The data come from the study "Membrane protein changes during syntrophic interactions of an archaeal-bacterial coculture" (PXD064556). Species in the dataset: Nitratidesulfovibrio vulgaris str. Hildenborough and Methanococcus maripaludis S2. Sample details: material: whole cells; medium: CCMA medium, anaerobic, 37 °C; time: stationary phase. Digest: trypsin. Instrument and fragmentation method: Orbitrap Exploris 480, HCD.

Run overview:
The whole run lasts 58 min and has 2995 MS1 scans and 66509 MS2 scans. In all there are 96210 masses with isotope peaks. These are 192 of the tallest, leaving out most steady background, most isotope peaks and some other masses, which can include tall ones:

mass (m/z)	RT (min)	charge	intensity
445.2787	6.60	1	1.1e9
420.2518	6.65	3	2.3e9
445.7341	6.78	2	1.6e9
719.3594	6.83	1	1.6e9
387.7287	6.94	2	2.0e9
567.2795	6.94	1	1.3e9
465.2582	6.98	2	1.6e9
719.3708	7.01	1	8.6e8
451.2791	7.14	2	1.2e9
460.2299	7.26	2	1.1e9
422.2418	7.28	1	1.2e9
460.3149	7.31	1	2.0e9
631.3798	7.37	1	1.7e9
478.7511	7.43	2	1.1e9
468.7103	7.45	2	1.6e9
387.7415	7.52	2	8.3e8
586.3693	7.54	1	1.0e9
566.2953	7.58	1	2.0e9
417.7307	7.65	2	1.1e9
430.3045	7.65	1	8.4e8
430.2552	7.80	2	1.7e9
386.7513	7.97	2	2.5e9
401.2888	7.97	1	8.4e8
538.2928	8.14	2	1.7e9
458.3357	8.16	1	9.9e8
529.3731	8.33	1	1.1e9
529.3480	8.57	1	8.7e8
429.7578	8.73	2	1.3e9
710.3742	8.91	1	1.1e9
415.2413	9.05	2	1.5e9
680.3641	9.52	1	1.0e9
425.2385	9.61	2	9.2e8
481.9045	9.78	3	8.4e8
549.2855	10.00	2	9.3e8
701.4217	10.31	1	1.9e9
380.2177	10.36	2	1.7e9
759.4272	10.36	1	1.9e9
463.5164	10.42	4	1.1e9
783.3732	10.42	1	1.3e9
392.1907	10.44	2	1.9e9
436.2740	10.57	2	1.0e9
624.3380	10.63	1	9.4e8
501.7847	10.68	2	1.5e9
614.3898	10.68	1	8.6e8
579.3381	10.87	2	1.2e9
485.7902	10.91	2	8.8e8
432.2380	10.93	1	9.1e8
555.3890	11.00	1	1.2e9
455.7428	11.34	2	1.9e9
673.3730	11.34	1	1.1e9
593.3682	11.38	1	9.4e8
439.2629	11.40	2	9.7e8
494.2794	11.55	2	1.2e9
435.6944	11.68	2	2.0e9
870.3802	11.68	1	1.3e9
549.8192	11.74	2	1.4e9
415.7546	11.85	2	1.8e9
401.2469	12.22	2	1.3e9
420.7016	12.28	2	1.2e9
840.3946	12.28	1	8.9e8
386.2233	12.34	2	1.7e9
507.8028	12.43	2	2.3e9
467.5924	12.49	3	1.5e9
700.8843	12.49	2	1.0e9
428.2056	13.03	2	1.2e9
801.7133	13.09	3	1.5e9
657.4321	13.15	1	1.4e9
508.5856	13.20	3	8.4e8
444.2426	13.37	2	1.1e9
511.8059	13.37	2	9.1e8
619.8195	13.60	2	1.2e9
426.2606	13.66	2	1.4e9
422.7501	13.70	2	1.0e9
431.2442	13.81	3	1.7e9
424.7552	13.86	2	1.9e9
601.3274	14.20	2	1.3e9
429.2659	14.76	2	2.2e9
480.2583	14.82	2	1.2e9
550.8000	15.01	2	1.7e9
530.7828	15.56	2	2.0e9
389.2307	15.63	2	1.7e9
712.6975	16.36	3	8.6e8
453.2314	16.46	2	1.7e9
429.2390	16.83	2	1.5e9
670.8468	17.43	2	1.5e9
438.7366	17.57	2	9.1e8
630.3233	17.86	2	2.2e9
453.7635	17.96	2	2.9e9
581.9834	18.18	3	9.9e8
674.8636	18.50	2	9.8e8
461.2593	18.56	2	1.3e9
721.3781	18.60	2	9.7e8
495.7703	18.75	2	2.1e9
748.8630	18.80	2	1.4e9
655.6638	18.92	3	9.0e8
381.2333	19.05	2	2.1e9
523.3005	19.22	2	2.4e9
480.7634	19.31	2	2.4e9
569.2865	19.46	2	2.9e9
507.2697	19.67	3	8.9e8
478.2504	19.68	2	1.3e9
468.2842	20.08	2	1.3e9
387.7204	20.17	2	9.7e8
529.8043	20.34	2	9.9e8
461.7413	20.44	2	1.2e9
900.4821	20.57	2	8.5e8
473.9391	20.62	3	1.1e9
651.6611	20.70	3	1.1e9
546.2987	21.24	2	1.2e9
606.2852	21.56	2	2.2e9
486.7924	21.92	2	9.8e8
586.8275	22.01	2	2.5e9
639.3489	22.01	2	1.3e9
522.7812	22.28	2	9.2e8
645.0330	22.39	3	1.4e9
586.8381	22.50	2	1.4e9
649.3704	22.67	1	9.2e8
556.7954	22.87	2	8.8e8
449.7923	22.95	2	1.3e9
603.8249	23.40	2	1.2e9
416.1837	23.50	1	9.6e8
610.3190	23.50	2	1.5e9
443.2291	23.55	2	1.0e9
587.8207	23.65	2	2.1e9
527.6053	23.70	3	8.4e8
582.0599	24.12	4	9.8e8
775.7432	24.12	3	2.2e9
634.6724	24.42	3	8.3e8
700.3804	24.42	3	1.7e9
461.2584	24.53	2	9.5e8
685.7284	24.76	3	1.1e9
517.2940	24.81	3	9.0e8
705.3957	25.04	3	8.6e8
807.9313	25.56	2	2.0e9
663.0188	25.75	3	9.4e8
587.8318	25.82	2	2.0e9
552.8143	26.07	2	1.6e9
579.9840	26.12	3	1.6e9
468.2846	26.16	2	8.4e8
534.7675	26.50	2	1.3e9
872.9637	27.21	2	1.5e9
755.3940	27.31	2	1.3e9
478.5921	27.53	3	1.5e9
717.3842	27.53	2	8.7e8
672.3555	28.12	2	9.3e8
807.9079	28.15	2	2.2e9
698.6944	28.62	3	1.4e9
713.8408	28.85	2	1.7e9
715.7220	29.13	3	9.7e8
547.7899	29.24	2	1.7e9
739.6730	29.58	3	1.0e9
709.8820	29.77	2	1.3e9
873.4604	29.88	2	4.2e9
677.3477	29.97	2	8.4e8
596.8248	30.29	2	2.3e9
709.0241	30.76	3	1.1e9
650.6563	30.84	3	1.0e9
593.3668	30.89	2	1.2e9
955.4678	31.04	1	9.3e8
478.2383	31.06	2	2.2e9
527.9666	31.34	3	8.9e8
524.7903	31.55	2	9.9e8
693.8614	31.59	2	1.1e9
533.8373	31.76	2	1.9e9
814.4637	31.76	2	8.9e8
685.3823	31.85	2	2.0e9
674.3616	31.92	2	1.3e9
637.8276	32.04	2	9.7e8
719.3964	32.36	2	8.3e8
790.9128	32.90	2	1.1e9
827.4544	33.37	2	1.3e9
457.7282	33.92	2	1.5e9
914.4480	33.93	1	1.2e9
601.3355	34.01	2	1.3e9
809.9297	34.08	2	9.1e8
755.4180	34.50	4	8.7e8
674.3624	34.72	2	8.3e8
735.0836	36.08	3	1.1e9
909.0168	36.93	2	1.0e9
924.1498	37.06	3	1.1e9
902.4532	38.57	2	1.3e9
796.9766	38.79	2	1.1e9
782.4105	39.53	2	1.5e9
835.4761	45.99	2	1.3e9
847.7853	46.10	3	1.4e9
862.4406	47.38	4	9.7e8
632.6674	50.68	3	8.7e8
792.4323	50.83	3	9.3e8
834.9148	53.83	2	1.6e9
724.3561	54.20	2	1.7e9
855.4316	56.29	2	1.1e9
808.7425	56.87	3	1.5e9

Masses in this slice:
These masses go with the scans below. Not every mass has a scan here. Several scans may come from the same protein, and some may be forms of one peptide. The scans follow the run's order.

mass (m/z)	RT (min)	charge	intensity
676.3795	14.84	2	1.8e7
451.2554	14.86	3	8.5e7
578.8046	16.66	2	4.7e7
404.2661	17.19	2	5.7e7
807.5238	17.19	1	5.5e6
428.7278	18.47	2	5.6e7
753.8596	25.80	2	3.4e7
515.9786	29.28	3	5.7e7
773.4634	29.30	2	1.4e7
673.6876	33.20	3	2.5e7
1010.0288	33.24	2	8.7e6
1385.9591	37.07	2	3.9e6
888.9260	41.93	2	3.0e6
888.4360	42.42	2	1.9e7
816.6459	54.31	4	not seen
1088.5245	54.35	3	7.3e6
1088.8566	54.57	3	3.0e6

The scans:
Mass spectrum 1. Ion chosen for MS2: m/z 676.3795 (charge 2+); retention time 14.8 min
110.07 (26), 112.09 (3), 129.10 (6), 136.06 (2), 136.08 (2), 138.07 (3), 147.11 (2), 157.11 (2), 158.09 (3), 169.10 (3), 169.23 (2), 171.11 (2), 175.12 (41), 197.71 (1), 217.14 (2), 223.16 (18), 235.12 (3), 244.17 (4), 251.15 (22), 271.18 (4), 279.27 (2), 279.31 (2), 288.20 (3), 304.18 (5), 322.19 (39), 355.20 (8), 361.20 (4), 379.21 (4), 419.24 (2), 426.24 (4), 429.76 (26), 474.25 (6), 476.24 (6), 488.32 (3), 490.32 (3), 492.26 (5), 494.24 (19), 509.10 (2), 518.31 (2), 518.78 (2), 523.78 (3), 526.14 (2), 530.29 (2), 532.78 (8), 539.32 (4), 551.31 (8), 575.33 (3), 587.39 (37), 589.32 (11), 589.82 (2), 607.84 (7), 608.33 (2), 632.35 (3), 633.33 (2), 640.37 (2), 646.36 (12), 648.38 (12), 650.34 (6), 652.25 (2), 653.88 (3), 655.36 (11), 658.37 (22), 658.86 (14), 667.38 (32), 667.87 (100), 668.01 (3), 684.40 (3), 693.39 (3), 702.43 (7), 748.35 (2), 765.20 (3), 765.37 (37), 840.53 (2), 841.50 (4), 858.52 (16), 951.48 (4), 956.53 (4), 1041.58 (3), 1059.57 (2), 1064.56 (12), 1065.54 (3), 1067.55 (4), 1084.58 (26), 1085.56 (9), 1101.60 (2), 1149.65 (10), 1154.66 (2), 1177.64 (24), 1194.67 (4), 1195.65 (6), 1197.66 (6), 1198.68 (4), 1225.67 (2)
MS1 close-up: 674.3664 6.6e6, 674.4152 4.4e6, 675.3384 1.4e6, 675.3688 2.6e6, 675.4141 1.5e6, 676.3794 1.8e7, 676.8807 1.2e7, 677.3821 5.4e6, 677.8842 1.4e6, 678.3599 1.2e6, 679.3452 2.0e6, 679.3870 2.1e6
Proposed sequence: HIQDRDVSLLR
P(correct): 99%
From: Pyridoxine 5'-phosphate synthase (pdxJ, Q3V891, Nitratidesulfovibrio vulgaris)
Annotated peaks: imm(H) 110.07; imm(R-NH3) 112.09; y1-H2O 157.11; y1-NH3 158.09; y1 175.12; a2 223.16; b2 251.15; y2-NH3 271.18; y2 288.20; b3-H2O 361.20; b3 379.21; y7²⁺ 429.76; b8²⁺ 476.24; y4 488.32; b4 494.24; b9-H2O²⁺ 523.78; b9²⁺ 532.78; y9²⁺ 551.31; y5 587.39; b10²⁺ 589.32; y10²⁺ 607.84; b5 650.34; prec-H2O²⁺ 667.38; prec-NH3²⁺ 667.87; y6-H2O 684.40; y6 702.43; b6 765.37; y7-NH3 841.50; y7 858.52; b8 951.48; y8-NH3 956.53; b9 1064.56; y9-NH3 1084.58; y9 1101.60; a10 1149.65; b10 1177.64; y10-NH3 1197.66

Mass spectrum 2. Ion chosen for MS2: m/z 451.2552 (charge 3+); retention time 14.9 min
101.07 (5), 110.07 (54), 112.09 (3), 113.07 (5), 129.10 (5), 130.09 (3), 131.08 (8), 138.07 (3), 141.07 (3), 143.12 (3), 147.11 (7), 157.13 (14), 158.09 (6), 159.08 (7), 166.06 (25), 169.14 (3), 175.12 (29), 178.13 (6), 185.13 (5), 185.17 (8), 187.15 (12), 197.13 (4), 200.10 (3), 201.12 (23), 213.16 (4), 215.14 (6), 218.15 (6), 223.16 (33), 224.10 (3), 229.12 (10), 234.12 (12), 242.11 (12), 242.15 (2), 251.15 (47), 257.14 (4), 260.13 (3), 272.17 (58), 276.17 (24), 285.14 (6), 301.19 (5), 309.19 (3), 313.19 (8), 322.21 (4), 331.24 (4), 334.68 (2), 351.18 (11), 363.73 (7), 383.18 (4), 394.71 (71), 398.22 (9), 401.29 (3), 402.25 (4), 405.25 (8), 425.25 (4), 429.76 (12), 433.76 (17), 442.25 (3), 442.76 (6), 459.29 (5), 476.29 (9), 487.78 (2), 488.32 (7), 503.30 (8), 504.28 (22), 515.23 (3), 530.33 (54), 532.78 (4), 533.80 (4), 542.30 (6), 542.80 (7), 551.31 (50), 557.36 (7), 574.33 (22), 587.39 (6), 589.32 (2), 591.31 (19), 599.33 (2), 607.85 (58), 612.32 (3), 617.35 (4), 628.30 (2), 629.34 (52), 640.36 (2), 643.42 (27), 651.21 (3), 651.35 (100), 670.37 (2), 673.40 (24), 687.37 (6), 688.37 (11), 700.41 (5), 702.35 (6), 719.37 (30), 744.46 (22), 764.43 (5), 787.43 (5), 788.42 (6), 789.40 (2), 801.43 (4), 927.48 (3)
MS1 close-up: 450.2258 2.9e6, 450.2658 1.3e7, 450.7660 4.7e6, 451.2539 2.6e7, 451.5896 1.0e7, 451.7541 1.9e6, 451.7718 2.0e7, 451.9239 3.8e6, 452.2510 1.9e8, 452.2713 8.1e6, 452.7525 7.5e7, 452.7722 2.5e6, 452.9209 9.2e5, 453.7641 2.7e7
Same neutral mass as scan 1, at another charge and at about the same time. The peaks in common include that scan's b9²⁺, b10²⁺, y1, y4, y5, y7²⁺, y9²⁺ and y10²⁺.
Proposed sequence: HIQDRDVSLLR
P(correct): 99%
From: Pyridoxine 5'-phosphate synthase (pdxJ, Q3V891, Nitratidesulfovibrio vulgaris)
Annotated peaks: imm(Q) 101.07; imm(H) 110.07; imm(R-NH3) 112.09; y1-NH3 158.09; y1 175.12; a2 223.16; b2 251.15; b6²⁺ 383.18; y3 401.29; y7²⁺ 429.76; y4 488.32; b9²⁺ 532.78; y9-H2O²⁺ 542.30; y9-NH3²⁺ 542.80; y9²⁺ 551.31; y5 587.39; b10²⁺ 589.32; y10-NH3²⁺ 599.33; y10²⁺ 607.85
Likely also present: GTTIAQIAK [z=2] - y1 147.11; b2 159.08; y2 218.15; b3 260.13; y3 331.24; y4 459.29; y5 530.33; y6 643.42; y7 744.46

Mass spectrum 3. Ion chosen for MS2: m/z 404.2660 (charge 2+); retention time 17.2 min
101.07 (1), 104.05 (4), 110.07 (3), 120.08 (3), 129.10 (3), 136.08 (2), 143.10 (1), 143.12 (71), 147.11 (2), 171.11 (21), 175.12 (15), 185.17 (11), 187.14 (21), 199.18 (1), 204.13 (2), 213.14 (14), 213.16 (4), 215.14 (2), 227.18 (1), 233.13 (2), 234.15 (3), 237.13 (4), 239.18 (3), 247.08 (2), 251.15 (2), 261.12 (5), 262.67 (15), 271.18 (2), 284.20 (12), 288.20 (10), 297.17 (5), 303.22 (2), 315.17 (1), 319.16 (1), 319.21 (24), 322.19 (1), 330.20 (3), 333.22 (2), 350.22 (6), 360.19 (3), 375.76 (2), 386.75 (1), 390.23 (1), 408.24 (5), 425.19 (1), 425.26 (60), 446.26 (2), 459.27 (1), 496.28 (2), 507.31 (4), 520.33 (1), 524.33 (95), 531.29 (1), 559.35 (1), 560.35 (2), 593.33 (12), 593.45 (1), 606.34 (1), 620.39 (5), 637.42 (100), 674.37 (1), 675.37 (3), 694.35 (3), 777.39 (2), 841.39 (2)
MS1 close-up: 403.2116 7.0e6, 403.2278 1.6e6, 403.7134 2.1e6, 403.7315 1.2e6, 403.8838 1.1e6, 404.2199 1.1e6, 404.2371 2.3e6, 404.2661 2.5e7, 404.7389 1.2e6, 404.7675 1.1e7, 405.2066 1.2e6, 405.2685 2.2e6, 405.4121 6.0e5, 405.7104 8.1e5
Proposed sequence: GIIVHLR
P(correct): 99%
From: Pyridoxine 5'-phosphate synthase (pdxJ, Q3V891, Nitratidesulfovibrio vulgaris)
Annotated peaks: imm(H) 110.07; a2 143.12; b2 171.11; y1 175.12; internal-IV-CO 185.17; internal-II-CO 199.18; internal-IV 213.16; internal-II 227.18; internal-VH 237.13; internal-HL 251.15; y4²⁺ 262.67; y2-NH3 271.18; b3 284.20; y2 288.20; y5²⁺ 319.21; internal-IVH 350.22; y6²⁺ 375.76; y3-NH3 408.24; y3 425.26; y4-NH3 507.31; b5 520.33; y4 524.33; y5-NH3 620.39; y5 637.42

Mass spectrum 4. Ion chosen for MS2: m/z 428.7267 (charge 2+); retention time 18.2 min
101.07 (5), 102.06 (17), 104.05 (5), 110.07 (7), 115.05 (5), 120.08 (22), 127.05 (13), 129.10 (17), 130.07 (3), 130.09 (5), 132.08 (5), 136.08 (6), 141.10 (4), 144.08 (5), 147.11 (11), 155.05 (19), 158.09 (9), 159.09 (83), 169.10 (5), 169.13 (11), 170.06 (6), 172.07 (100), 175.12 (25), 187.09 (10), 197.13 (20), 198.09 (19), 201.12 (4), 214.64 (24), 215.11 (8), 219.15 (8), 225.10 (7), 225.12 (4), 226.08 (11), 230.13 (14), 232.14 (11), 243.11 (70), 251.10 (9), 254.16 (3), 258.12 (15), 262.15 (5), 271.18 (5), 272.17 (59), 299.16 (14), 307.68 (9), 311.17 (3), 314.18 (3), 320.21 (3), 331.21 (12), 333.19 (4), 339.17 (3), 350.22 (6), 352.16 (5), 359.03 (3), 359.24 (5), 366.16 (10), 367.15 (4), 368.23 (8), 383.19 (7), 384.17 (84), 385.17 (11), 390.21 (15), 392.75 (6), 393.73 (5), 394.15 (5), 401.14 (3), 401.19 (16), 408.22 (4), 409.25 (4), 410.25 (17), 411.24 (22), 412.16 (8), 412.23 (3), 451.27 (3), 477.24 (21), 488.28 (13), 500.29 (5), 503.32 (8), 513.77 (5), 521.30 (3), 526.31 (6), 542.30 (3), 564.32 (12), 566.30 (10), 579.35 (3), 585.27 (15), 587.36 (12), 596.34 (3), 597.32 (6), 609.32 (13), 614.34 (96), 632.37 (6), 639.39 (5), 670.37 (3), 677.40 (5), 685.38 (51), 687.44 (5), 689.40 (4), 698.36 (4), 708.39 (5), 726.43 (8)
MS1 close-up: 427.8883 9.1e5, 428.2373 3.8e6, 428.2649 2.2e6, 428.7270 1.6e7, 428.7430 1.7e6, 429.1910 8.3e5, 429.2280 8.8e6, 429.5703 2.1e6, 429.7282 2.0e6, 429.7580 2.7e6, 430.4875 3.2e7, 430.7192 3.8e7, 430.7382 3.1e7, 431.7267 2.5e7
Proposed sequence: GNAWPVGR
P(correct): 99%
From: Argininosuccinate synthase (argG, P61522, Nitratidesulfovibrio vulgaris)
Annotated peaks: a2 144.08; b2-NH3 155.05; y1-NH3 158.09; imm(W) 159.09; internal-PV-CO 169.13; b2 172.07; y1 175.12; internal-PV 197.13; y4²⁺ 214.64; a3 215.11; b3-H2O 225.10; b3-NH3 226.08; internal-AW-CO 230.13; y2 232.14; b3 243.11; internal-AW 258.12; y5-NH3²⁺ 299.16; y5²⁺ 307.68; y3-NH3 314.18; y3 331.21; y4-H2O 410.25; b4-NH3 412.16; y5-NH3 597.32; y5 614.34; y6 685.38
Likely also present: VLHVDLESGASR [z=3] - y2 262.15; y3 333.19; b3 350.22; y4 390.21; y5 477.24; b5 564.32; b6 677.40

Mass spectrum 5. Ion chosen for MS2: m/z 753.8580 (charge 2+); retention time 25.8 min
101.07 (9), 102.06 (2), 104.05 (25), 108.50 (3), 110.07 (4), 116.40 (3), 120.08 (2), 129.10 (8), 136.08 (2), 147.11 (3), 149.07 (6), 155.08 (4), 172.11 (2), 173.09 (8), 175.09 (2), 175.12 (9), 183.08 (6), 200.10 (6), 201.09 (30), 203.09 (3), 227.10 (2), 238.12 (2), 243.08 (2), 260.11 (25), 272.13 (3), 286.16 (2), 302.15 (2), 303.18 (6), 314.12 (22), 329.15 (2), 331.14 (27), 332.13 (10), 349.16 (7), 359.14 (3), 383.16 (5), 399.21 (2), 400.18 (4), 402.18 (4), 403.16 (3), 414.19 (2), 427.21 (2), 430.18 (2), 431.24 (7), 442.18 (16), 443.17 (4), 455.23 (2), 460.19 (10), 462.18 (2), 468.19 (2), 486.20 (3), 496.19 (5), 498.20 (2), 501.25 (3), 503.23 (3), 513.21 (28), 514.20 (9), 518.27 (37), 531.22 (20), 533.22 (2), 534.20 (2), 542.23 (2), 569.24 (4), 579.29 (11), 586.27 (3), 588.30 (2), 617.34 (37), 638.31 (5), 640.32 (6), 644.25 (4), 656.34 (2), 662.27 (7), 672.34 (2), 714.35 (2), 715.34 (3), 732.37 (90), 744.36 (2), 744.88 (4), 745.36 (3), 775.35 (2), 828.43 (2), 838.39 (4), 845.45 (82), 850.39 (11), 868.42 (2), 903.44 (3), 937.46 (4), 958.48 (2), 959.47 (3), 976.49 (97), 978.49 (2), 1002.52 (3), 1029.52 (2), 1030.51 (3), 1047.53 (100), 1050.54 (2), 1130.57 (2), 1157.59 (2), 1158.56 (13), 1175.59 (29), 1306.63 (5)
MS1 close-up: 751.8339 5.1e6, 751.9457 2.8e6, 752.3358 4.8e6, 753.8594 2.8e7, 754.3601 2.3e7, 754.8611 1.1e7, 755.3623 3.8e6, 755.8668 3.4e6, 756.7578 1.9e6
Proposed sequence: EAMQAMIDVSQQR
P(correct): 99%
From: Argininosuccinate synthase (argG, P61522, Nitratidesulfovibrio vulgaris)
Annotated peaks: imm(Q) 101.07; a1 102.06; imm(M) 104.05; internal-QA-CO 172.11; a2 173.09; internal-AM-CO 175.09; y1 175.12; b2-H2O 183.08; internal-QA 200.10; b2 201.09; internal-AM 203.09; internal-MQ 260.11; y2 303.18; b3-H2O 314.12; internal-AMQ 331.14; b3 332.13; internal-AMQA 402.18; y3 431.24; b4-H2O 442.18; b4 460.19; internal-MQAM 462.18; y4-NH3 501.25; a5 503.23; b5-H2O 513.21; b5-NH3 514.20; y4 518.27; b5 531.22; y10-H2O²⁺ 579.29; y10²⁺ 588.30; y5 617.34; b6-H2O 644.25; b6 662.27; y6-H2O 714.35; y6-NH3 715.34; y6 732.37; b7 775.35; y7-NH3 828.43; y7 845.45; y8-H2O 958.48; y8-NH3 959.47; y8 976.49; y9-H2O 1029.52; y9-NH3 1030.51; y9 1047.53; y10-H2O 1157.59; y10-NH3 1158.56; y10 1175.59; y11 1306.63

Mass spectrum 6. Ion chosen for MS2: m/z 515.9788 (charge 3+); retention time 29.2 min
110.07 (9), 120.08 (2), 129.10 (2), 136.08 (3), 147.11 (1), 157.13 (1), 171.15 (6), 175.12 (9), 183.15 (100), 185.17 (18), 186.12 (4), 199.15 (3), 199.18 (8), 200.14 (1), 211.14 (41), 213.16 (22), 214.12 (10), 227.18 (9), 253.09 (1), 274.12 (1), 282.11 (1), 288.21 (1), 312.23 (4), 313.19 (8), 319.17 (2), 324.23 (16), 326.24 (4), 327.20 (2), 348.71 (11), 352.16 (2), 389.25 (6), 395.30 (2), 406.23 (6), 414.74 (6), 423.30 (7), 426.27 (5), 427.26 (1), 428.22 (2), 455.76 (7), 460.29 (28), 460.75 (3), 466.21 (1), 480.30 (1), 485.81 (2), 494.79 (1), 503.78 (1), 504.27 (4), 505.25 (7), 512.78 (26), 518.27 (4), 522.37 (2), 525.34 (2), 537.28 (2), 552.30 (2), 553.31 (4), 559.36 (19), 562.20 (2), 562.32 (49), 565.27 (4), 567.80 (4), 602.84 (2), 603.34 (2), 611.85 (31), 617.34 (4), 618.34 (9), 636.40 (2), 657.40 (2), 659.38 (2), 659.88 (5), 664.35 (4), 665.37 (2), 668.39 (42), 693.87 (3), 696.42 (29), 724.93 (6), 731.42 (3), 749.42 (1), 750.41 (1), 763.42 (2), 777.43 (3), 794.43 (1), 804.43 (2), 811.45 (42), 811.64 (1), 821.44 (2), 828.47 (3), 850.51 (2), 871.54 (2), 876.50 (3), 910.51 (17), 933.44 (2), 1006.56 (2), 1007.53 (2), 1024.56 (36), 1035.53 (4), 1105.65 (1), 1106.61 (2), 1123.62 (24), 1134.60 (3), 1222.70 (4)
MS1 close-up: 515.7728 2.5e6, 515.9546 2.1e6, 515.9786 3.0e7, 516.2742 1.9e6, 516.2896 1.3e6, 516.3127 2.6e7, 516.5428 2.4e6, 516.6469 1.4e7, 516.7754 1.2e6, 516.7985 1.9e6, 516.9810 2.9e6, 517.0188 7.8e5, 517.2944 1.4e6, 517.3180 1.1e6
Proposed sequence: PILVVNVDHVATLR
P(correct): 99%
From: Pyridoxine 5'-phosphate synthase (pdxJ, Q3V891, Nitratidesulfovibrio vulgaris)
Annotated peaks: imm(H) 110.07; internal-VV-CO 171.15; y1 175.12; a2 183.15; internal-LV-CO 185.17; y3-H2O²⁺ 186.12; internal-VV 199.15; internal-IL-CO 199.18; b2 211.14; internal-LV 213.16; internal-VN 214.12; internal-IL 227.18; internal-DH 253.09; y2 288.21; internal-LVV 312.23; internal-VVN 313.19; b3 324.23; internal-ILV 326.24; y6²⁺ 348.71; internal-VDH 352.16; y3 389.25; a4 395.30; y7²⁺ 406.23; b4 423.30; internal-LVVN 426.27; internal-VNVD 428.22; y8²⁺ 455.76; y4 460.29; internal-NVDH 466.21; y9-H2O²⁺ 503.78; y9-NH3²⁺ 504.27; y9²⁺ 512.78; b5 522.37; y10-H2O²⁺ 553.31; y5 559.36; y10²⁺ 562.32; y11-H2O²⁺ 602.84; y11-NH3²⁺ 603.34; y11²⁺ 611.85; b6 636.40; y12-H2O²⁺ 659.38; y12-NH3²⁺ 659.88; y12²⁺ 668.39; y6 696.42; y13²⁺ 724.93; y7 811.45; b8 850.51; y8 910.51; y9-H2O 1006.56; y9-NH3 1007.53; y9 1024.56; y10 1123.62; y11 1222.70

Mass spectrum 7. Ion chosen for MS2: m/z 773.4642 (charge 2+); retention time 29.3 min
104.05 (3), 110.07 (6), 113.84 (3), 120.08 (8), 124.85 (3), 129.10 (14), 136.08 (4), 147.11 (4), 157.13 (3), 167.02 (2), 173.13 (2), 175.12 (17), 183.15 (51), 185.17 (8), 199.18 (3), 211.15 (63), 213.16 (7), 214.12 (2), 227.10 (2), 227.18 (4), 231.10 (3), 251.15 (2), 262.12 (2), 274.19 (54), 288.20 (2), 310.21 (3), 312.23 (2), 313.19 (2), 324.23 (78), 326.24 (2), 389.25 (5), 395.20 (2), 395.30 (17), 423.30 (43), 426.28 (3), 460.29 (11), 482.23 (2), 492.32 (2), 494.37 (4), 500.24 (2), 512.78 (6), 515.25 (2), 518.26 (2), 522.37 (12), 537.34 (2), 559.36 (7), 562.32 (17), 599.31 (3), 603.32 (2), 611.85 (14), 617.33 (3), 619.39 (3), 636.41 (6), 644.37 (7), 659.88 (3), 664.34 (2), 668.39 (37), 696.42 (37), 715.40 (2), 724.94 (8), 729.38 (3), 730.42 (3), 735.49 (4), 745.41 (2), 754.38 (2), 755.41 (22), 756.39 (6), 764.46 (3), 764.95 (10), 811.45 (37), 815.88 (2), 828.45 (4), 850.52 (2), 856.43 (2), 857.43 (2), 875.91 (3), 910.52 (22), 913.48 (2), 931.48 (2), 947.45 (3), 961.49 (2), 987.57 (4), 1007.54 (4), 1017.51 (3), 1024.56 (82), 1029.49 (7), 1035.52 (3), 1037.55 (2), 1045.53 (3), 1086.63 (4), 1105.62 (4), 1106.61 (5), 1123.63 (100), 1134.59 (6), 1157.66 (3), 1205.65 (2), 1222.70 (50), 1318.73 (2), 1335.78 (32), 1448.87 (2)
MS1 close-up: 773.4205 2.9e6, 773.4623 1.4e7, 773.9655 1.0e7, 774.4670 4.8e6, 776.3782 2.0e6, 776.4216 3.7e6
The same neutral mass as scan 6, in a different charge state and at about the same time. Recurring here: scan 6's y9, y9²⁺, y10, y10²⁺, y11, y11²⁺, y12²⁺ and y13²⁺.
Proposed sequence: PILVVNVDHVATLR
P(correct): 99%
From: Pyridoxine 5'-phosphate synthase (pdxJ, Q3V891, Nitratidesulfovibrio vulgaris)
Annotated peaks: imm(H) 110.07; y1 175.12; a2 183.15; internal-LV-CO 185.17; internal-IL-CO 199.18; b2 211.15; internal-LV 213.16; internal-VN 214.12; internal-IL 227.18; y2 288.20; internal-LVV 312.23; internal-VVN 313.19; b3 324.23; internal-ILV 326.24; y3 389.25; a4 395.30; b4 423.30; internal-LVVN 426.28; y4 460.29; a5 494.37; y9²⁺ 512.78; b5 522.37; y5 559.36; y10²⁺ 562.32; y11²⁺ 611.85; b6-NH3 619.39; b6 636.41; y12-NH3²⁺ 659.88; y12²⁺ 668.39; y6 696.42; y13²⁺ 724.94; prec-H2O²⁺ 764.46; prec-NH3²⁺ 764.95; y7 811.45; y8 910.52; b9 987.57; y9 1024.56; b10 1086.63; y10-H2O 1105.62; y10-NH3 1106.61; y10 1123.63; b11 1157.66; y11 1222.70; y12 1335.78; y13 1448.87

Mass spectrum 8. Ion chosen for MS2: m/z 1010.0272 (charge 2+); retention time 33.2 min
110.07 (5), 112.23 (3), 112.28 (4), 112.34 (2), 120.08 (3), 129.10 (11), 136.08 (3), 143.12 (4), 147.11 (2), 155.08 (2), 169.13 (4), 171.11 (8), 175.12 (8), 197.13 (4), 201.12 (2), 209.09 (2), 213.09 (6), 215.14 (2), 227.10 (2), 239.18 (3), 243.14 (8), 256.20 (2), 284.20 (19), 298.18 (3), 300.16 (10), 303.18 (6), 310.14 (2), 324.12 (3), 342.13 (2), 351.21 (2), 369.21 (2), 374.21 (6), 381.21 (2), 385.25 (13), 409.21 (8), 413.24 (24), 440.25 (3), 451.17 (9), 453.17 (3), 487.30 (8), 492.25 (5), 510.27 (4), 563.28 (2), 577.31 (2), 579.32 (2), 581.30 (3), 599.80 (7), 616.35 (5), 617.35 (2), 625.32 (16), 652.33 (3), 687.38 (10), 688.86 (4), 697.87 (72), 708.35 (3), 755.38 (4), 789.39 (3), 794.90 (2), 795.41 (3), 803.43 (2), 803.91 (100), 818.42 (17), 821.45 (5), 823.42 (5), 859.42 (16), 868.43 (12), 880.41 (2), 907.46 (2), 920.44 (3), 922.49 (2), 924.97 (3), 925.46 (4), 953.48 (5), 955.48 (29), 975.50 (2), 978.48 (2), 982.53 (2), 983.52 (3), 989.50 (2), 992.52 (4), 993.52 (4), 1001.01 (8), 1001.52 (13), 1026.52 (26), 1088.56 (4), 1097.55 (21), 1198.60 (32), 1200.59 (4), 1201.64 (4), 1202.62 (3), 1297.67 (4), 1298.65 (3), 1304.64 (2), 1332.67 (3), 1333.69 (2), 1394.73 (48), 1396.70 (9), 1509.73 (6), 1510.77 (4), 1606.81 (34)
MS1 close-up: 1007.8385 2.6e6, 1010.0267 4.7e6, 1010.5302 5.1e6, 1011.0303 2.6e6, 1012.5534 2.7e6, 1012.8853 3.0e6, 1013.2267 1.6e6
Proposed sequence: LGIEPDPVTAAHMAELAGAR
P(correct): 99%
From: Pyridoxine 5'-phosphate synthase (pdxJ, Q3V891, Nitratidesulfovibrio vulgaris)
Annotated peaks: imm(H) 110.07; a2 143.12; internal-PV-CO 169.13; b2 171.11; y1 175.12; internal-PV 197.13; internal-VT 201.12; internal-EP-H2O 209.09; internal-PD 213.09; internal-IE-CO 215.14; internal-EP 227.10; internal-IE 243.14; a3 256.20; b3 284.20; internal-PVT 298.18; internal-GIE 300.16; y3 303.18; internal-PDP 310.14; internal-EPD-H2O 324.12; internal-EPD 342.13; internal-PVTA 369.21; y4 374.21; a4 385.25; internal-PDPV 409.21; b4 413.24; internal-PVTAA 440.25; y5 487.30; internal-PVTAAH 577.31; internal-PDPVTA 581.30; y12²⁺ 599.80; y6 616.35; b6 625.32; y7 687.38; y14-H2O²⁺ 688.86; y14²⁺ 697.87; y15²⁺ 755.38; y16-H2O²⁺ 794.90; y16-H2O²⁺ isotope 795.41; b8-H2O 803.43; y16²⁺ 803.91; y8 818.42; b8 821.45; b16²⁺ 823.42; y17-H2O²⁺ 859.42; y17²⁺ 868.43; b9 922.49; y18²⁺ 924.97; y18²⁺ isotope 925.46; y19²⁺ 953.48; y9 955.48; b10 993.52; prec-H2O²⁺ 1001.01; prec-NH3²⁺ 1001.52; y10 1026.52; y11 1097.55; y12 1198.60; y13 1297.67; b13 1332.67; y14 1394.73; y16 1606.81

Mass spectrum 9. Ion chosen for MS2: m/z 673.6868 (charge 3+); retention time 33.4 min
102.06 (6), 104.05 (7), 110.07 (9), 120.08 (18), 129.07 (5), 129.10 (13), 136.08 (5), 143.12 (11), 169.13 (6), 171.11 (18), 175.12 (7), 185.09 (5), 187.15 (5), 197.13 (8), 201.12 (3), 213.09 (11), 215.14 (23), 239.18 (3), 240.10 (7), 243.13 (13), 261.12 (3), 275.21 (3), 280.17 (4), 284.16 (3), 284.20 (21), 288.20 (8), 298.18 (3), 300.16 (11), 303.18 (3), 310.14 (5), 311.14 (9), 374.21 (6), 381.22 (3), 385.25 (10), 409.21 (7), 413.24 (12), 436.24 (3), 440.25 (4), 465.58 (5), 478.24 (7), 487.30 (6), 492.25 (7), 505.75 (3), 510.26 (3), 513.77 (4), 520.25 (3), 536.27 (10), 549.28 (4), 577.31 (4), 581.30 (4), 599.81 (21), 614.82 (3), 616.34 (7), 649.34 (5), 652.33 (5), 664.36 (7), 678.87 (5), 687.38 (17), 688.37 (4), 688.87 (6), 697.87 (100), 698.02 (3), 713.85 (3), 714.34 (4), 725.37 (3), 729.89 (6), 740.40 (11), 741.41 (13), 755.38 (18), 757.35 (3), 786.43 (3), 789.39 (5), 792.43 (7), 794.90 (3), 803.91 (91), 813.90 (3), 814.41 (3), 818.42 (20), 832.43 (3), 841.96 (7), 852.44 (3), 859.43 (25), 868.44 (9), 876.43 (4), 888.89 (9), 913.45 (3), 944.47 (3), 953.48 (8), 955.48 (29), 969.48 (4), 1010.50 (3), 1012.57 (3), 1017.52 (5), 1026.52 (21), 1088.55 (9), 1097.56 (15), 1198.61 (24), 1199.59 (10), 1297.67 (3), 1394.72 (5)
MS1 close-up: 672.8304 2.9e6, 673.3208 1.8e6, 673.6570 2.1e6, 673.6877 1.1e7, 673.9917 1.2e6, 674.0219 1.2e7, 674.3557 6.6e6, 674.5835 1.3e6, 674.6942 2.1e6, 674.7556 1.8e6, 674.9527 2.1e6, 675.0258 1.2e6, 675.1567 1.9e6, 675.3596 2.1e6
Same neutral mass as scan 8, in a different charge state and at about the same time. The peaks in common include scan 8's y12²⁺, y13, y14, y14²⁺, y15²⁺, y16²⁺, y17²⁺ and y19²⁺.
Proposed sequence: LGIEPDPVTAAHMAELAGAR
P(correct): 99%
From: Pyridoxine 5'-phosphate synthase (pdxJ, Q3V891, Nitratidesulfovibrio vulgaris)
Annotated peaks: imm(E) 102.06; imm(M) 104.05; imm(H) 110.07; internal-AG 129.07; a2 143.12; internal-PV-CO 169.13; b2 171.11; y1 175.12; internal-PD-CO 185.09; internal-PV 197.13; internal-VT 201.12; internal-PD 213.09; internal-IE-CO 215.14; internal-IE 243.13; internal-PVT-H2O 280.17; b3 284.20; internal-PVT 298.18; internal-GIE 300.16; y3 303.18; internal-PDP 310.14; y4 374.21; a4 385.25; internal-PDPV 409.21; b4 413.24; internal-PVTAA 440.25; y9²⁺ 478.24; y5 487.30; internal-PDPVT 510.26; y10²⁺ 513.77; y11²⁺ 549.28; internal-PVTAAH 577.31; internal-PDPVTA 581.30; y12²⁺ 599.81; y6 616.34; y13²⁺ 649.34; y7 687.38; y14-H2O²⁺ 688.87; y14²⁺ 697.87; y15²⁺ 755.38; y16-H2O²⁺ 794.90; y16²⁺ 803.91; b16-H2O²⁺ 814.41; y8 818.42; y17-H2O²⁺ 859.43; y17²⁺ 868.44; y19-H2O²⁺ 944.47; y19²⁺ 953.48; y9 955.48; y10 1026.52; y11 1097.56; y12 1198.61; y13 1297.67; y14 1394.72

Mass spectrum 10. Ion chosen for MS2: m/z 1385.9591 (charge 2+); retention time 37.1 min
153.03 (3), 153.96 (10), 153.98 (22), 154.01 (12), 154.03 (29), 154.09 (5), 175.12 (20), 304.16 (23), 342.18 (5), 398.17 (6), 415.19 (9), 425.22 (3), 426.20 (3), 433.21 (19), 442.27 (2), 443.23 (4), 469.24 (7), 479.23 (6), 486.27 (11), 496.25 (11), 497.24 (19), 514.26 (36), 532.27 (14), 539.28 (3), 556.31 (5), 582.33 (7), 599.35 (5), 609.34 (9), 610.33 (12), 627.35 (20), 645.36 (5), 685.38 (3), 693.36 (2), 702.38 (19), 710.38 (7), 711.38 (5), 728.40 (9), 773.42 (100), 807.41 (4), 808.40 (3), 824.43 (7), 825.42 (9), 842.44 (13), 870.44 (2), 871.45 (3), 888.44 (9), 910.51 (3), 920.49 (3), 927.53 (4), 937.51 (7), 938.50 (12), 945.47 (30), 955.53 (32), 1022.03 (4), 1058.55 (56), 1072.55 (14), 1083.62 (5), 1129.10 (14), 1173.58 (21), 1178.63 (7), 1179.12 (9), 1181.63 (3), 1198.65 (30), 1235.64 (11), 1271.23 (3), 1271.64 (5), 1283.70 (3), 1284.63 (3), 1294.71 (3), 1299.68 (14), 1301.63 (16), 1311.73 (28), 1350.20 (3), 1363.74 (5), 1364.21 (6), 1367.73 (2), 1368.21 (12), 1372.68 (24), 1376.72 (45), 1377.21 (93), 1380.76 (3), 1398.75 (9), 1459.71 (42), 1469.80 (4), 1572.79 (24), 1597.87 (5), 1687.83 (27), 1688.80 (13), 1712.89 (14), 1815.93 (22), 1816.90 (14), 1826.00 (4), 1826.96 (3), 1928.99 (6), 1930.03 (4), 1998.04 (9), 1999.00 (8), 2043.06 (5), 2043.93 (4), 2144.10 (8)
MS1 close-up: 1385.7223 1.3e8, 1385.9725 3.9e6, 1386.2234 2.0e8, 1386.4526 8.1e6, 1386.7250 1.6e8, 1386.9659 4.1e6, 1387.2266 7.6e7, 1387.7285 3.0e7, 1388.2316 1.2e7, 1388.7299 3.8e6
Proposed sequence: not identified
Seems to contain ions of: ATGANVITNIKDLSAQDLGDAGLVEER [z=2] - y1 175.12; y2 304.16; b5 415.19; y3 433.21; b6 514.26; y4 532.27; b7 627.35; y5 645.36; y6 702.38; b8 728.40; y7 773.42; b9 842.44; y8 888.44; y9 945.47; b10 955.53; y10 1058.55; b11 1083.62; y11 1173.58; b12 1198.65; y12 1301.63; b13 1311.73; y13 1372.68; b14 1398.75; y14 1459.71; b15 1469.80; y15 1572.79; y18 1928.99; y20 2144.10

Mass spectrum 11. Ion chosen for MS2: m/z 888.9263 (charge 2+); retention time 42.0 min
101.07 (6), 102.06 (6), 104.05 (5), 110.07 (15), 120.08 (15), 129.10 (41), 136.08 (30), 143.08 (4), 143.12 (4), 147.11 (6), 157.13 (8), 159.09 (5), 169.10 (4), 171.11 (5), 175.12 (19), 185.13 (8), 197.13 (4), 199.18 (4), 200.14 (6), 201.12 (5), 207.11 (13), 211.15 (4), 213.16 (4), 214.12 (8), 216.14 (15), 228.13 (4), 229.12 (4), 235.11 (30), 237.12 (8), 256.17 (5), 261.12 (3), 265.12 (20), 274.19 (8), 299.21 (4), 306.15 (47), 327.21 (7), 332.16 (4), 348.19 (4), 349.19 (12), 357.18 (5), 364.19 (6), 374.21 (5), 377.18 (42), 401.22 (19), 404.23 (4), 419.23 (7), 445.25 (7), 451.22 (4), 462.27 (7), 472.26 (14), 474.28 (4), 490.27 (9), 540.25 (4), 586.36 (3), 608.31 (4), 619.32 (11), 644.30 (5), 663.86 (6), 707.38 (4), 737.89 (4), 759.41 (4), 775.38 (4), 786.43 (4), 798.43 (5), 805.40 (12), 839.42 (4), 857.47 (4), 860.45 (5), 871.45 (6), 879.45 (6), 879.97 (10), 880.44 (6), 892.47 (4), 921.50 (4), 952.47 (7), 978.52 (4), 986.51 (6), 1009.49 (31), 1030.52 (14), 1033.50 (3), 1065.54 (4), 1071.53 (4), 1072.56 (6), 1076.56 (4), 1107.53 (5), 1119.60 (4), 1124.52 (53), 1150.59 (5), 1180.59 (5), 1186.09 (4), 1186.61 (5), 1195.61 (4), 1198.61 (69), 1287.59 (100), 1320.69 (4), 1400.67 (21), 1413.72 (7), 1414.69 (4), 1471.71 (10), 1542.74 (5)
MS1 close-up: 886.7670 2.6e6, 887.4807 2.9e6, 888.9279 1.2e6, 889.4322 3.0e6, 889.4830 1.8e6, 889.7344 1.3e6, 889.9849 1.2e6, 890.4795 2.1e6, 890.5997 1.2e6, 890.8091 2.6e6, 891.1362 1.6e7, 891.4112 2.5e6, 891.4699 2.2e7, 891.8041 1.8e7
Proposed sequence: YAAAIYN[Deamidated]GFWFAPER
P(correct): 99%
From: Argininosuccinate synthase (argG, P61522, Nitratidesulfovibrio vulgaris)
Annotated peaks: imm(E) 102.06; imm(F) 120.08; imm(Y) 136.08; internal-AA 143.08; internal-AI-CO 157.13; imm(W) 159.09; internal-AP 169.10; y1 175.12; internal-AI 185.13; a2 207.11; internal-AAA 214.12; b2 235.11; internal-AAI 256.17; b3 306.15; internal-AAAI 327.21; internal-AIY 348.19; a4 349.19; b4 377.18; y3 401.22; internal-AAIY 419.23; a5 462.27; y4 472.26; b5 490.27; y5 619.32; y10²⁺ 644.30; y6 805.40; y7 952.47; y8 1009.49; y9 1124.52; y10 1287.59; y11 1400.67; y12 1471.71; y13 1542.74

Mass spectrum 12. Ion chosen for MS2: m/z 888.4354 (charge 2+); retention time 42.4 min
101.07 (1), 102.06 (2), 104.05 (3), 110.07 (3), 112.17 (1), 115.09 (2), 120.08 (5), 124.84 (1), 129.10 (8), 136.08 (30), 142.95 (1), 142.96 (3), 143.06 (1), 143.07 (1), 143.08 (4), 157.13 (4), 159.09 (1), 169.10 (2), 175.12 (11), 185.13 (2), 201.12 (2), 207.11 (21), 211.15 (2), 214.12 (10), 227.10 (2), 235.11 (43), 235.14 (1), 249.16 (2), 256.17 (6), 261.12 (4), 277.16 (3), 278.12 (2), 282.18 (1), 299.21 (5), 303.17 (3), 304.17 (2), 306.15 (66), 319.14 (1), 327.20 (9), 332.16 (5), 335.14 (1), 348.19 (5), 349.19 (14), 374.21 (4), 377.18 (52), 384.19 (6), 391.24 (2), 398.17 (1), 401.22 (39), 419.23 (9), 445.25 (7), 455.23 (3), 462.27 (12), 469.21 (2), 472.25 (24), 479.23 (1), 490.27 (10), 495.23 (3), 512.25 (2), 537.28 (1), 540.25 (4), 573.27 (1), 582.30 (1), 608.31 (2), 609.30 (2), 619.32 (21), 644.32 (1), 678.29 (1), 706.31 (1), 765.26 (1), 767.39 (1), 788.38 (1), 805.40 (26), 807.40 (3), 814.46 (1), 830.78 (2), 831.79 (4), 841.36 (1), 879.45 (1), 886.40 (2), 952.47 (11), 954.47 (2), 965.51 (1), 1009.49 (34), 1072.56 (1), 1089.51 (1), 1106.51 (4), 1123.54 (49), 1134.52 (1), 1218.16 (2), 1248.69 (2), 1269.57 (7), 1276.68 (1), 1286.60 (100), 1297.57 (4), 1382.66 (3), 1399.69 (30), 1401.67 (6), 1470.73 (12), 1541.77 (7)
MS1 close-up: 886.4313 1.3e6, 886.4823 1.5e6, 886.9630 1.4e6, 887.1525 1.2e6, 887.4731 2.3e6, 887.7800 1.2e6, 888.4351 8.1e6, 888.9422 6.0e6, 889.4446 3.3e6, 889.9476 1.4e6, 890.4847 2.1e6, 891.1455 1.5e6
Compared with scan 11, this peptide measures about 0.98 Da lighter. Shared peaks include that scan's b5, y1, y3, y4, y5, y6, y7 and y8. Moved by the same mass: scan 11's y9 to 1123.54, y10 to 1286.60, y11 to 1399.69, y12 to 1470.73, y13 to 1541.77.
Proposed sequence: YAAAIYNGFWFAPER
P(correct): 99%
From: Argininosuccinate synthase (argG, P61522, Nitratidesulfovibrio vulgaris)
Annotated peaks: imm(E) 102.06; internal-AA-CO 115.09; imm(F) 120.08; imm(Y) 136.08; internal-AA 143.08; internal-AI-CO 157.13; imm(W) 159.09; internal-AP 169.10; y1 175.12; internal-AI 185.13; a2 207.11; internal-AAA 214.12; internal-PE 227.10; b2 235.11; internal-IY-CO 249.16; internal-AAI 256.17; internal-IY 277.16; internal-YN 278.12; b3 306.15; internal-NGF 319.14; internal-AAAI 327.20; internal-YNG 335.14; internal-AIY 348.19; a4 349.19; b4 377.18; y3-NH3 384.19; y3 401.22; internal-AAIY 419.23; y4-NH3 455.23; a5 462.27; y4 472.25; b5 490.27; y5 619.32; y6-NH3 788.38; y6 805.40; y7 952.47; y8 1009.49; y9-NH3 1106.51; y9 1123.54; y10-NH3 1269.57; y10 1286.60; y11-NH3 1382.66; y11 1399.69; y12 1470.73; y13 1541.77

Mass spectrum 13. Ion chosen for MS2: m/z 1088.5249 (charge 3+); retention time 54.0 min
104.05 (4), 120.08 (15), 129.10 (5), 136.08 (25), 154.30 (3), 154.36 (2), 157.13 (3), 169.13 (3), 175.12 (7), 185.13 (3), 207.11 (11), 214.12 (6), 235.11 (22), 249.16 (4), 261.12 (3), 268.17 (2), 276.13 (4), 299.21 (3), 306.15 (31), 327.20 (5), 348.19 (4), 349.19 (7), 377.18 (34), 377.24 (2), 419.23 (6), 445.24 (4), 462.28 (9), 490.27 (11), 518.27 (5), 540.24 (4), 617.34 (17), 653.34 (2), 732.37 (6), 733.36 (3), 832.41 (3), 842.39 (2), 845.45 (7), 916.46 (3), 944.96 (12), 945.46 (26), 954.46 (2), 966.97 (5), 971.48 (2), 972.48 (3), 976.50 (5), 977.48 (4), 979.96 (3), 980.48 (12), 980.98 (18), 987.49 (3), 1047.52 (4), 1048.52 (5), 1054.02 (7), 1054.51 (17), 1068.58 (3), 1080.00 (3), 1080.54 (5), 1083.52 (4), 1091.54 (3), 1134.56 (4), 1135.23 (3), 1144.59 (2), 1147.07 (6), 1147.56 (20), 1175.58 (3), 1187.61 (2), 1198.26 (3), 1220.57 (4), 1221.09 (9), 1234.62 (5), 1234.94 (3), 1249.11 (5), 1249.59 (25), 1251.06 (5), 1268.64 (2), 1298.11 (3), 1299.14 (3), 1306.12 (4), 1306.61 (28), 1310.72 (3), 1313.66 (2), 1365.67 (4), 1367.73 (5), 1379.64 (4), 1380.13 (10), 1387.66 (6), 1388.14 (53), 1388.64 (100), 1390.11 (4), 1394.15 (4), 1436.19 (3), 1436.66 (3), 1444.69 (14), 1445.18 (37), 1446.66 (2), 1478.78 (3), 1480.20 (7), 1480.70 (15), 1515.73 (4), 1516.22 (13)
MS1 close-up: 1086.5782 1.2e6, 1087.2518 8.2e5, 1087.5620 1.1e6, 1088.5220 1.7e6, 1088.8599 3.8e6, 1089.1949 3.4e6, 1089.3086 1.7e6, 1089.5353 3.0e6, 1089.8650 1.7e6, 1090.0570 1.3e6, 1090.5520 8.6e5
Relative to scan 12, this peptide measures about 1487.70 Da heavier. Shared peaks include scan 12's b2, b3, b4, b5 and y1.
Proposed sequence: YAAAIYNGFWFAPEREAMQAMIDVSQQR
P(correct): 99%
From: Argininosuccinate synthase (argG, P61522, Nitratidesulfovibrio vulgaris)
Annotated peaks: imm(M) 104.05; imm(F) 120.08; imm(Y) 136.08; y1 175.12; a2 207.11; internal-AAA 214.12; b2 235.11; b3 306.15; internal-AAAI 327.20; a4 349.19; b4 377.18; internal-AAIY 419.23; a5 462.28; b5 490.27; y4 518.27; y5 617.34; b6 653.34; y6 732.37; y7 845.45; y16²⁺ 944.96; y16²⁺ isotope 945.46; b9 971.48; b9 isotope 972.48; y8 976.50; y17²⁺ 980.48; y17²⁺ isotope 980.98; y9 1047.52; y9 isotope 1048.52; y18²⁺ 1054.02; y19²⁺ 1147.07; y10 1175.58; y20²⁺ 1220.57; y21²⁺ 1249.11; y22²⁺ 1306.12; y11 1306.61; y23²⁺ 1387.66

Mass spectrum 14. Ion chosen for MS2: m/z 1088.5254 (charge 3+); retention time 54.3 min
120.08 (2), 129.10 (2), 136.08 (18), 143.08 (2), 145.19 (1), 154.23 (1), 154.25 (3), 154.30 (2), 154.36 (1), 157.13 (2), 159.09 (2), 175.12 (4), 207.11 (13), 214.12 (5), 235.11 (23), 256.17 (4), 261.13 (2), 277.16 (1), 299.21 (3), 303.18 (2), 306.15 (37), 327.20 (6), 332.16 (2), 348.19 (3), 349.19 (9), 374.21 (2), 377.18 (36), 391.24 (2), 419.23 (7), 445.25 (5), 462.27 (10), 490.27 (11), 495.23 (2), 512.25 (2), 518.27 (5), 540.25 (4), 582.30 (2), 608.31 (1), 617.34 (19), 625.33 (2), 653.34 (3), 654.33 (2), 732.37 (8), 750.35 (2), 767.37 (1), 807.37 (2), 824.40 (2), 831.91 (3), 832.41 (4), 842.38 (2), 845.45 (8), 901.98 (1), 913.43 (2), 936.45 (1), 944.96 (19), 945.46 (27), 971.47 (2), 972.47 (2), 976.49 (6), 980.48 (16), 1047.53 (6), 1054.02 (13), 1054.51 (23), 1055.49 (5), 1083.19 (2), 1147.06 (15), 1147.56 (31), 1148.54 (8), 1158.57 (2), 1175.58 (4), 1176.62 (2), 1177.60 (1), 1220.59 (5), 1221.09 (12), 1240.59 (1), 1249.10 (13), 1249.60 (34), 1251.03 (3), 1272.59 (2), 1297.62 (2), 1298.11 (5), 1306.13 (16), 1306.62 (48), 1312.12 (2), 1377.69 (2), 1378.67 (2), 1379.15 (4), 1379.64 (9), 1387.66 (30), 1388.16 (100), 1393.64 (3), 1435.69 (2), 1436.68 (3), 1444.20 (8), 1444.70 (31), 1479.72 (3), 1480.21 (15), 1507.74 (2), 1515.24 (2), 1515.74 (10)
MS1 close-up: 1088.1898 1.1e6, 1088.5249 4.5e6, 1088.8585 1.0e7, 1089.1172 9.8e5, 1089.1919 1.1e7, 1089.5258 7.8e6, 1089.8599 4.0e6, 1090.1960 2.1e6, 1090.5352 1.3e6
Same precursor as scan 13 and at about the same time. Shared peaks include scan 13's y16²⁺, y17²⁺, y18²⁺, y19²⁺, y20²⁺, y21²⁺, y22²⁺ and y23²⁺.
Proposed sequence: YAAAIYNGFWFAPEREAMQAMIDVSQQR
P(correct): 99%
From: Argininosuccinate synthase (argG, P61522, Nitratidesulfovibrio vulgaris)
Annotated peaks: imm(F) 120.08; imm(Y) 136.08; internal-AA 143.08; imm(W) 159.09; y1 175.12; a2 207.11; internal-AAA 214.12; b2 235.11; internal-AAI 256.17; internal-IY 277.16; y2 303.18; b3 306.15; internal-AAAI 327.20; internal-AIY 348.19; a4 349.19; b4 377.18; internal-AAIY 419.23; a5 462.27; b5 490.27; internal-PERE 512.25; y4 518.27; y5 617.34; a6 625.33; b6 653.34; y6 732.37; b7-NH3 750.35; b7 767.37; b8-NH3 807.37; b8 824.40; y14²⁺ 831.91; y14²⁺ isotope 832.41; y7 845.45; y16-NH3²⁺ 936.45; y16²⁺ 944.96; y16²⁺ isotope 945.46; b9 971.47; y8 976.49; y17²⁺ 980.48; y9 1047.53; y18²⁺ 1054.02; y18²⁺ isotope 1054.51; y19²⁺ 1147.06; y19²⁺ isotope 1147.56; y10-NH3 1158.57; y10 1175.58; y20²⁺ 1220.59; y20²⁺ isotope 1221.09; y21-NH3²⁺ 1240.59; y21²⁺ 1249.10; y21²⁺ isotope 1249.60; y22-NH3²⁺ 1297.62; y22-NH3²⁺ isotope 1298.11; y22²⁺ 1306.13; y11 1306.62; y23-NH3²⁺ 1379.15; y23-NH3²⁺ isotope 1379.64; y23²⁺ 1387.66; y24-NH3²⁺ 1435.69; y24²⁺ 1444.20; y25²⁺ 1479.72; y26²⁺ 1515.24

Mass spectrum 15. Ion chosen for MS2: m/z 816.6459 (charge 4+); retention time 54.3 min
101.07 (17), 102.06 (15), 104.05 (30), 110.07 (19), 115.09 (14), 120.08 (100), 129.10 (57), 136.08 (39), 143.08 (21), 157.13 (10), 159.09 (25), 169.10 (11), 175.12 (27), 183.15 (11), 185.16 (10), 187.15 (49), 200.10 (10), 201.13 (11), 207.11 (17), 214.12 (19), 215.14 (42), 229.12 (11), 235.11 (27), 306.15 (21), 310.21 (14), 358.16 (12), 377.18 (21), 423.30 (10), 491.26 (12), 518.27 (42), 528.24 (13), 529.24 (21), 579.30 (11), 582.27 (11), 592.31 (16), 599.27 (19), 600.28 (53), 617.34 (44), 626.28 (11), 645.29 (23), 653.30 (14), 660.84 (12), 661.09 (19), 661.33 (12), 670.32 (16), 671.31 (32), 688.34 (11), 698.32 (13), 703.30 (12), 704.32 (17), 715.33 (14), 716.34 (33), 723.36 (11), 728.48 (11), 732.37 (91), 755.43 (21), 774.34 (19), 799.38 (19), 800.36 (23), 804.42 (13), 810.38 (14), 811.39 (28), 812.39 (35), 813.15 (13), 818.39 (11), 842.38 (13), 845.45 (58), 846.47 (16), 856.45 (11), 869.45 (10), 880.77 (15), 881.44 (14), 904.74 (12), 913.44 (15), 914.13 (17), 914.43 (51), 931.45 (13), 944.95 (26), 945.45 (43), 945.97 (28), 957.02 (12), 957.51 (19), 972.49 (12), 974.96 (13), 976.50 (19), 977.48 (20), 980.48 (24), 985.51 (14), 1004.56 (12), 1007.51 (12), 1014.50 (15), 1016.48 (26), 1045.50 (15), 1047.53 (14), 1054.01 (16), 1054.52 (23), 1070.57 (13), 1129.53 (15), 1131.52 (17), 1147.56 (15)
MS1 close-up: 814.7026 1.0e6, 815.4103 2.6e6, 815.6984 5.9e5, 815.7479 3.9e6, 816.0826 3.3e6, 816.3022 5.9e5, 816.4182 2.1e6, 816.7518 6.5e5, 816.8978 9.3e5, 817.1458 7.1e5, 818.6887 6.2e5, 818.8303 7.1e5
Same neutral mass as scan 14, in a different charge state and at about the same time. Recurring here: that scan's y4, y5, y6, y7, y8, y9, y17²⁺ and y18²⁺.
Proposed sequence: YAAAIYNGFWFAPEREAMQAMIDVSQQR
P(correct): 90%
From: Argininosuccinate synthase (argG, P61522, Nitratidesulfovibrio vulgaris)
Annotated peaks: imm(Q) 101.07; imm(E) 102.06; imm(M) 104.05; imm(F) 120.08; imm(Y) 136.08; imm(W) 159.09; y1 175.12; a2 207.11; internal-AAA 214.12; b2 235.11; b3 306.15; b4 377.18; y4 518.27; y10-H2O²⁺ 579.30; y5 617.34; y6 732.37; prec-NH3⁴⁺ 812.39; y7 845.45; y8 976.50; y17²⁺ 980.48; y18-NH3²⁺ 1045.50; y9 1047.53; y18²⁺ 1054.01

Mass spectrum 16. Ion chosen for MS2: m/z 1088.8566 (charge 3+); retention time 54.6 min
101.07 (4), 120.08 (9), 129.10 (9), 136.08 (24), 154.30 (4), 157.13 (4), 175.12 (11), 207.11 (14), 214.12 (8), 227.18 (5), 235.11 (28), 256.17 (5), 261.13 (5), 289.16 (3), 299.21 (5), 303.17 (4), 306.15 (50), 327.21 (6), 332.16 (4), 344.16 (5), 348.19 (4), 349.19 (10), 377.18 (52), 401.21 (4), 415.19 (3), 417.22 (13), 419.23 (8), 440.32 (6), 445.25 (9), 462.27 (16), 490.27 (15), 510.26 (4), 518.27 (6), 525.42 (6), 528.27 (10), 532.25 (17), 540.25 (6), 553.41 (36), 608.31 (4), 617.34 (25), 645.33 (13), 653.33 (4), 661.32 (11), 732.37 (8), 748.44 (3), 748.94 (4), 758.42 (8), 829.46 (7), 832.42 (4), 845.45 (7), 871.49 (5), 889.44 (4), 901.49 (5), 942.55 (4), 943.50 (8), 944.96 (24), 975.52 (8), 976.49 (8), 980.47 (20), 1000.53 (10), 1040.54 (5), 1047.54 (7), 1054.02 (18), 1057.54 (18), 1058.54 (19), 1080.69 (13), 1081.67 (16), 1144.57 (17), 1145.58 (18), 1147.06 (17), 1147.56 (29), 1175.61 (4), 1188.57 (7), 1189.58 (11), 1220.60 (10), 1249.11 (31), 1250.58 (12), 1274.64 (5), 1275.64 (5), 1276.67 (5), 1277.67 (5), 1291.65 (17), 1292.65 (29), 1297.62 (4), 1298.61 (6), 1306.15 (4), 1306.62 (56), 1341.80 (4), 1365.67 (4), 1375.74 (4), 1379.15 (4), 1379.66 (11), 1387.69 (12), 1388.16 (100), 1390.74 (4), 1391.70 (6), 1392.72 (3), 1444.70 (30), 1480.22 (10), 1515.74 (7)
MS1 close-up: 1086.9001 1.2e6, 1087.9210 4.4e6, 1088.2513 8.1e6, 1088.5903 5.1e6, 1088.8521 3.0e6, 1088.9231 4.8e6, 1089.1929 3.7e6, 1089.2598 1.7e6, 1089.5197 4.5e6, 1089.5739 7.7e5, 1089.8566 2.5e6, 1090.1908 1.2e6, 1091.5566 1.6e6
Compared with scan 15, the neutral mass is about 0.99 Da heavier. Shared peaks include that scan's y4, y5, y6, y7, y8, y9, y17²⁺ and y18²⁺.
Proposed sequence: YAAAIYN[Deamidated]GFWFAPEREAMQAMIDVSQQR
P(correct): 98%
From: Argininosuccinate synthase (argG, P61522, Nitratidesulfovibrio vulgaris)
Annotated peaks: imm(Q) 101.07; imm(F) 120.08; imm(Y) 136.08; y1 175.12; a2 207.11; internal-AAA 214.12; b2 235.11; internal-AAI 256.17; y2 303.17; b3 306.15; internal-AAAI 327.21; internal-AIY 348.19; a4 349.19; b4 377.18; internal-AAIY 419.23; a5 462.27; b5 490.27; y4 518.27; y5 617.34; b6 653.33; y6 732.37; y7 845.45; y16²⁺ 944.96; y8 976.49; y17²⁺ 980.47; y9 1047.54; y18²⁺ 1054.02; y19²⁺ 1147.06; y19²⁺ isotope 1147.56; y10 1175.61; y20²⁺ 1220.60; y21²⁺ 1249.11; y22-H2O²⁺ 1297.62; y11 1306.62; y23-H2O²⁺ 1379.15; y23-NH3²⁺ 1379.66; y23²⁺ 1388.16; y24²⁺ 1444.70; y25²⁺ 1480.22; y26²⁺ 1515.74

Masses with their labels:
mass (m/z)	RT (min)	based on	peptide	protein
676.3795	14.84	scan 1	HIQDRDVSLLR	pdxJ
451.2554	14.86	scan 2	HIQDRDVSLLR	pdxJ
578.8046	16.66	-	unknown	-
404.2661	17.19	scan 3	GIIVHLR	pdxJ
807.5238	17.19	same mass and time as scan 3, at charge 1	GIIVHLR	pdxJ
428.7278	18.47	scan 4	GNAWPVGR	argG
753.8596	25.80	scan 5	EAMQAMIDVSQQR	argG
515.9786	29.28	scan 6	PILVVNVDHVATLR	pdxJ
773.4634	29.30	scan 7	PILVVNVDHVATLR	pdxJ
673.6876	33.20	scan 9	LGIEPDPVTAAHMAELAGAR	pdxJ
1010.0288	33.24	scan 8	LGIEPDPVTAAHMAELAGAR	pdxJ
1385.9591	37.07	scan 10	unknown	-
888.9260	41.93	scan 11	YAAAIYN[Deamidated]GFWFAPER	argG
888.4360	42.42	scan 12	YAAAIYNGFWFAPER	argG
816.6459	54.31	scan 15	YAAAIYNGFWFAPEREAMQAMIDVSQQR	argG
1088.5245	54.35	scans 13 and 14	YAAAIYNGFWFAPEREAMQAMIDVSQQR	argG
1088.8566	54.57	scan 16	YAAAIYN[Deamidated]GFWFAPEREAMQAMIDVSQQR	argG

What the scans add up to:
- Scans 1, 2, 3, 6, 7, 8 and 9: 4 peptides of Pyridoxine 5'-phosphate synthase (pdxJ, Q3V891, Nitratidesulfovibrio vulgaris). These scans cover residues 2-15, 19-45 and 50-60 of its 241 residues.
- Scans 4, 5, 11, 12, 13, 14, 15 and 16: 4 peptides of Argininosuccinate synthase (argG, P61522, Nitratidesulfovibrio vulgaris). These scans cover residues 308-335 and 347-354 of its 396 residues.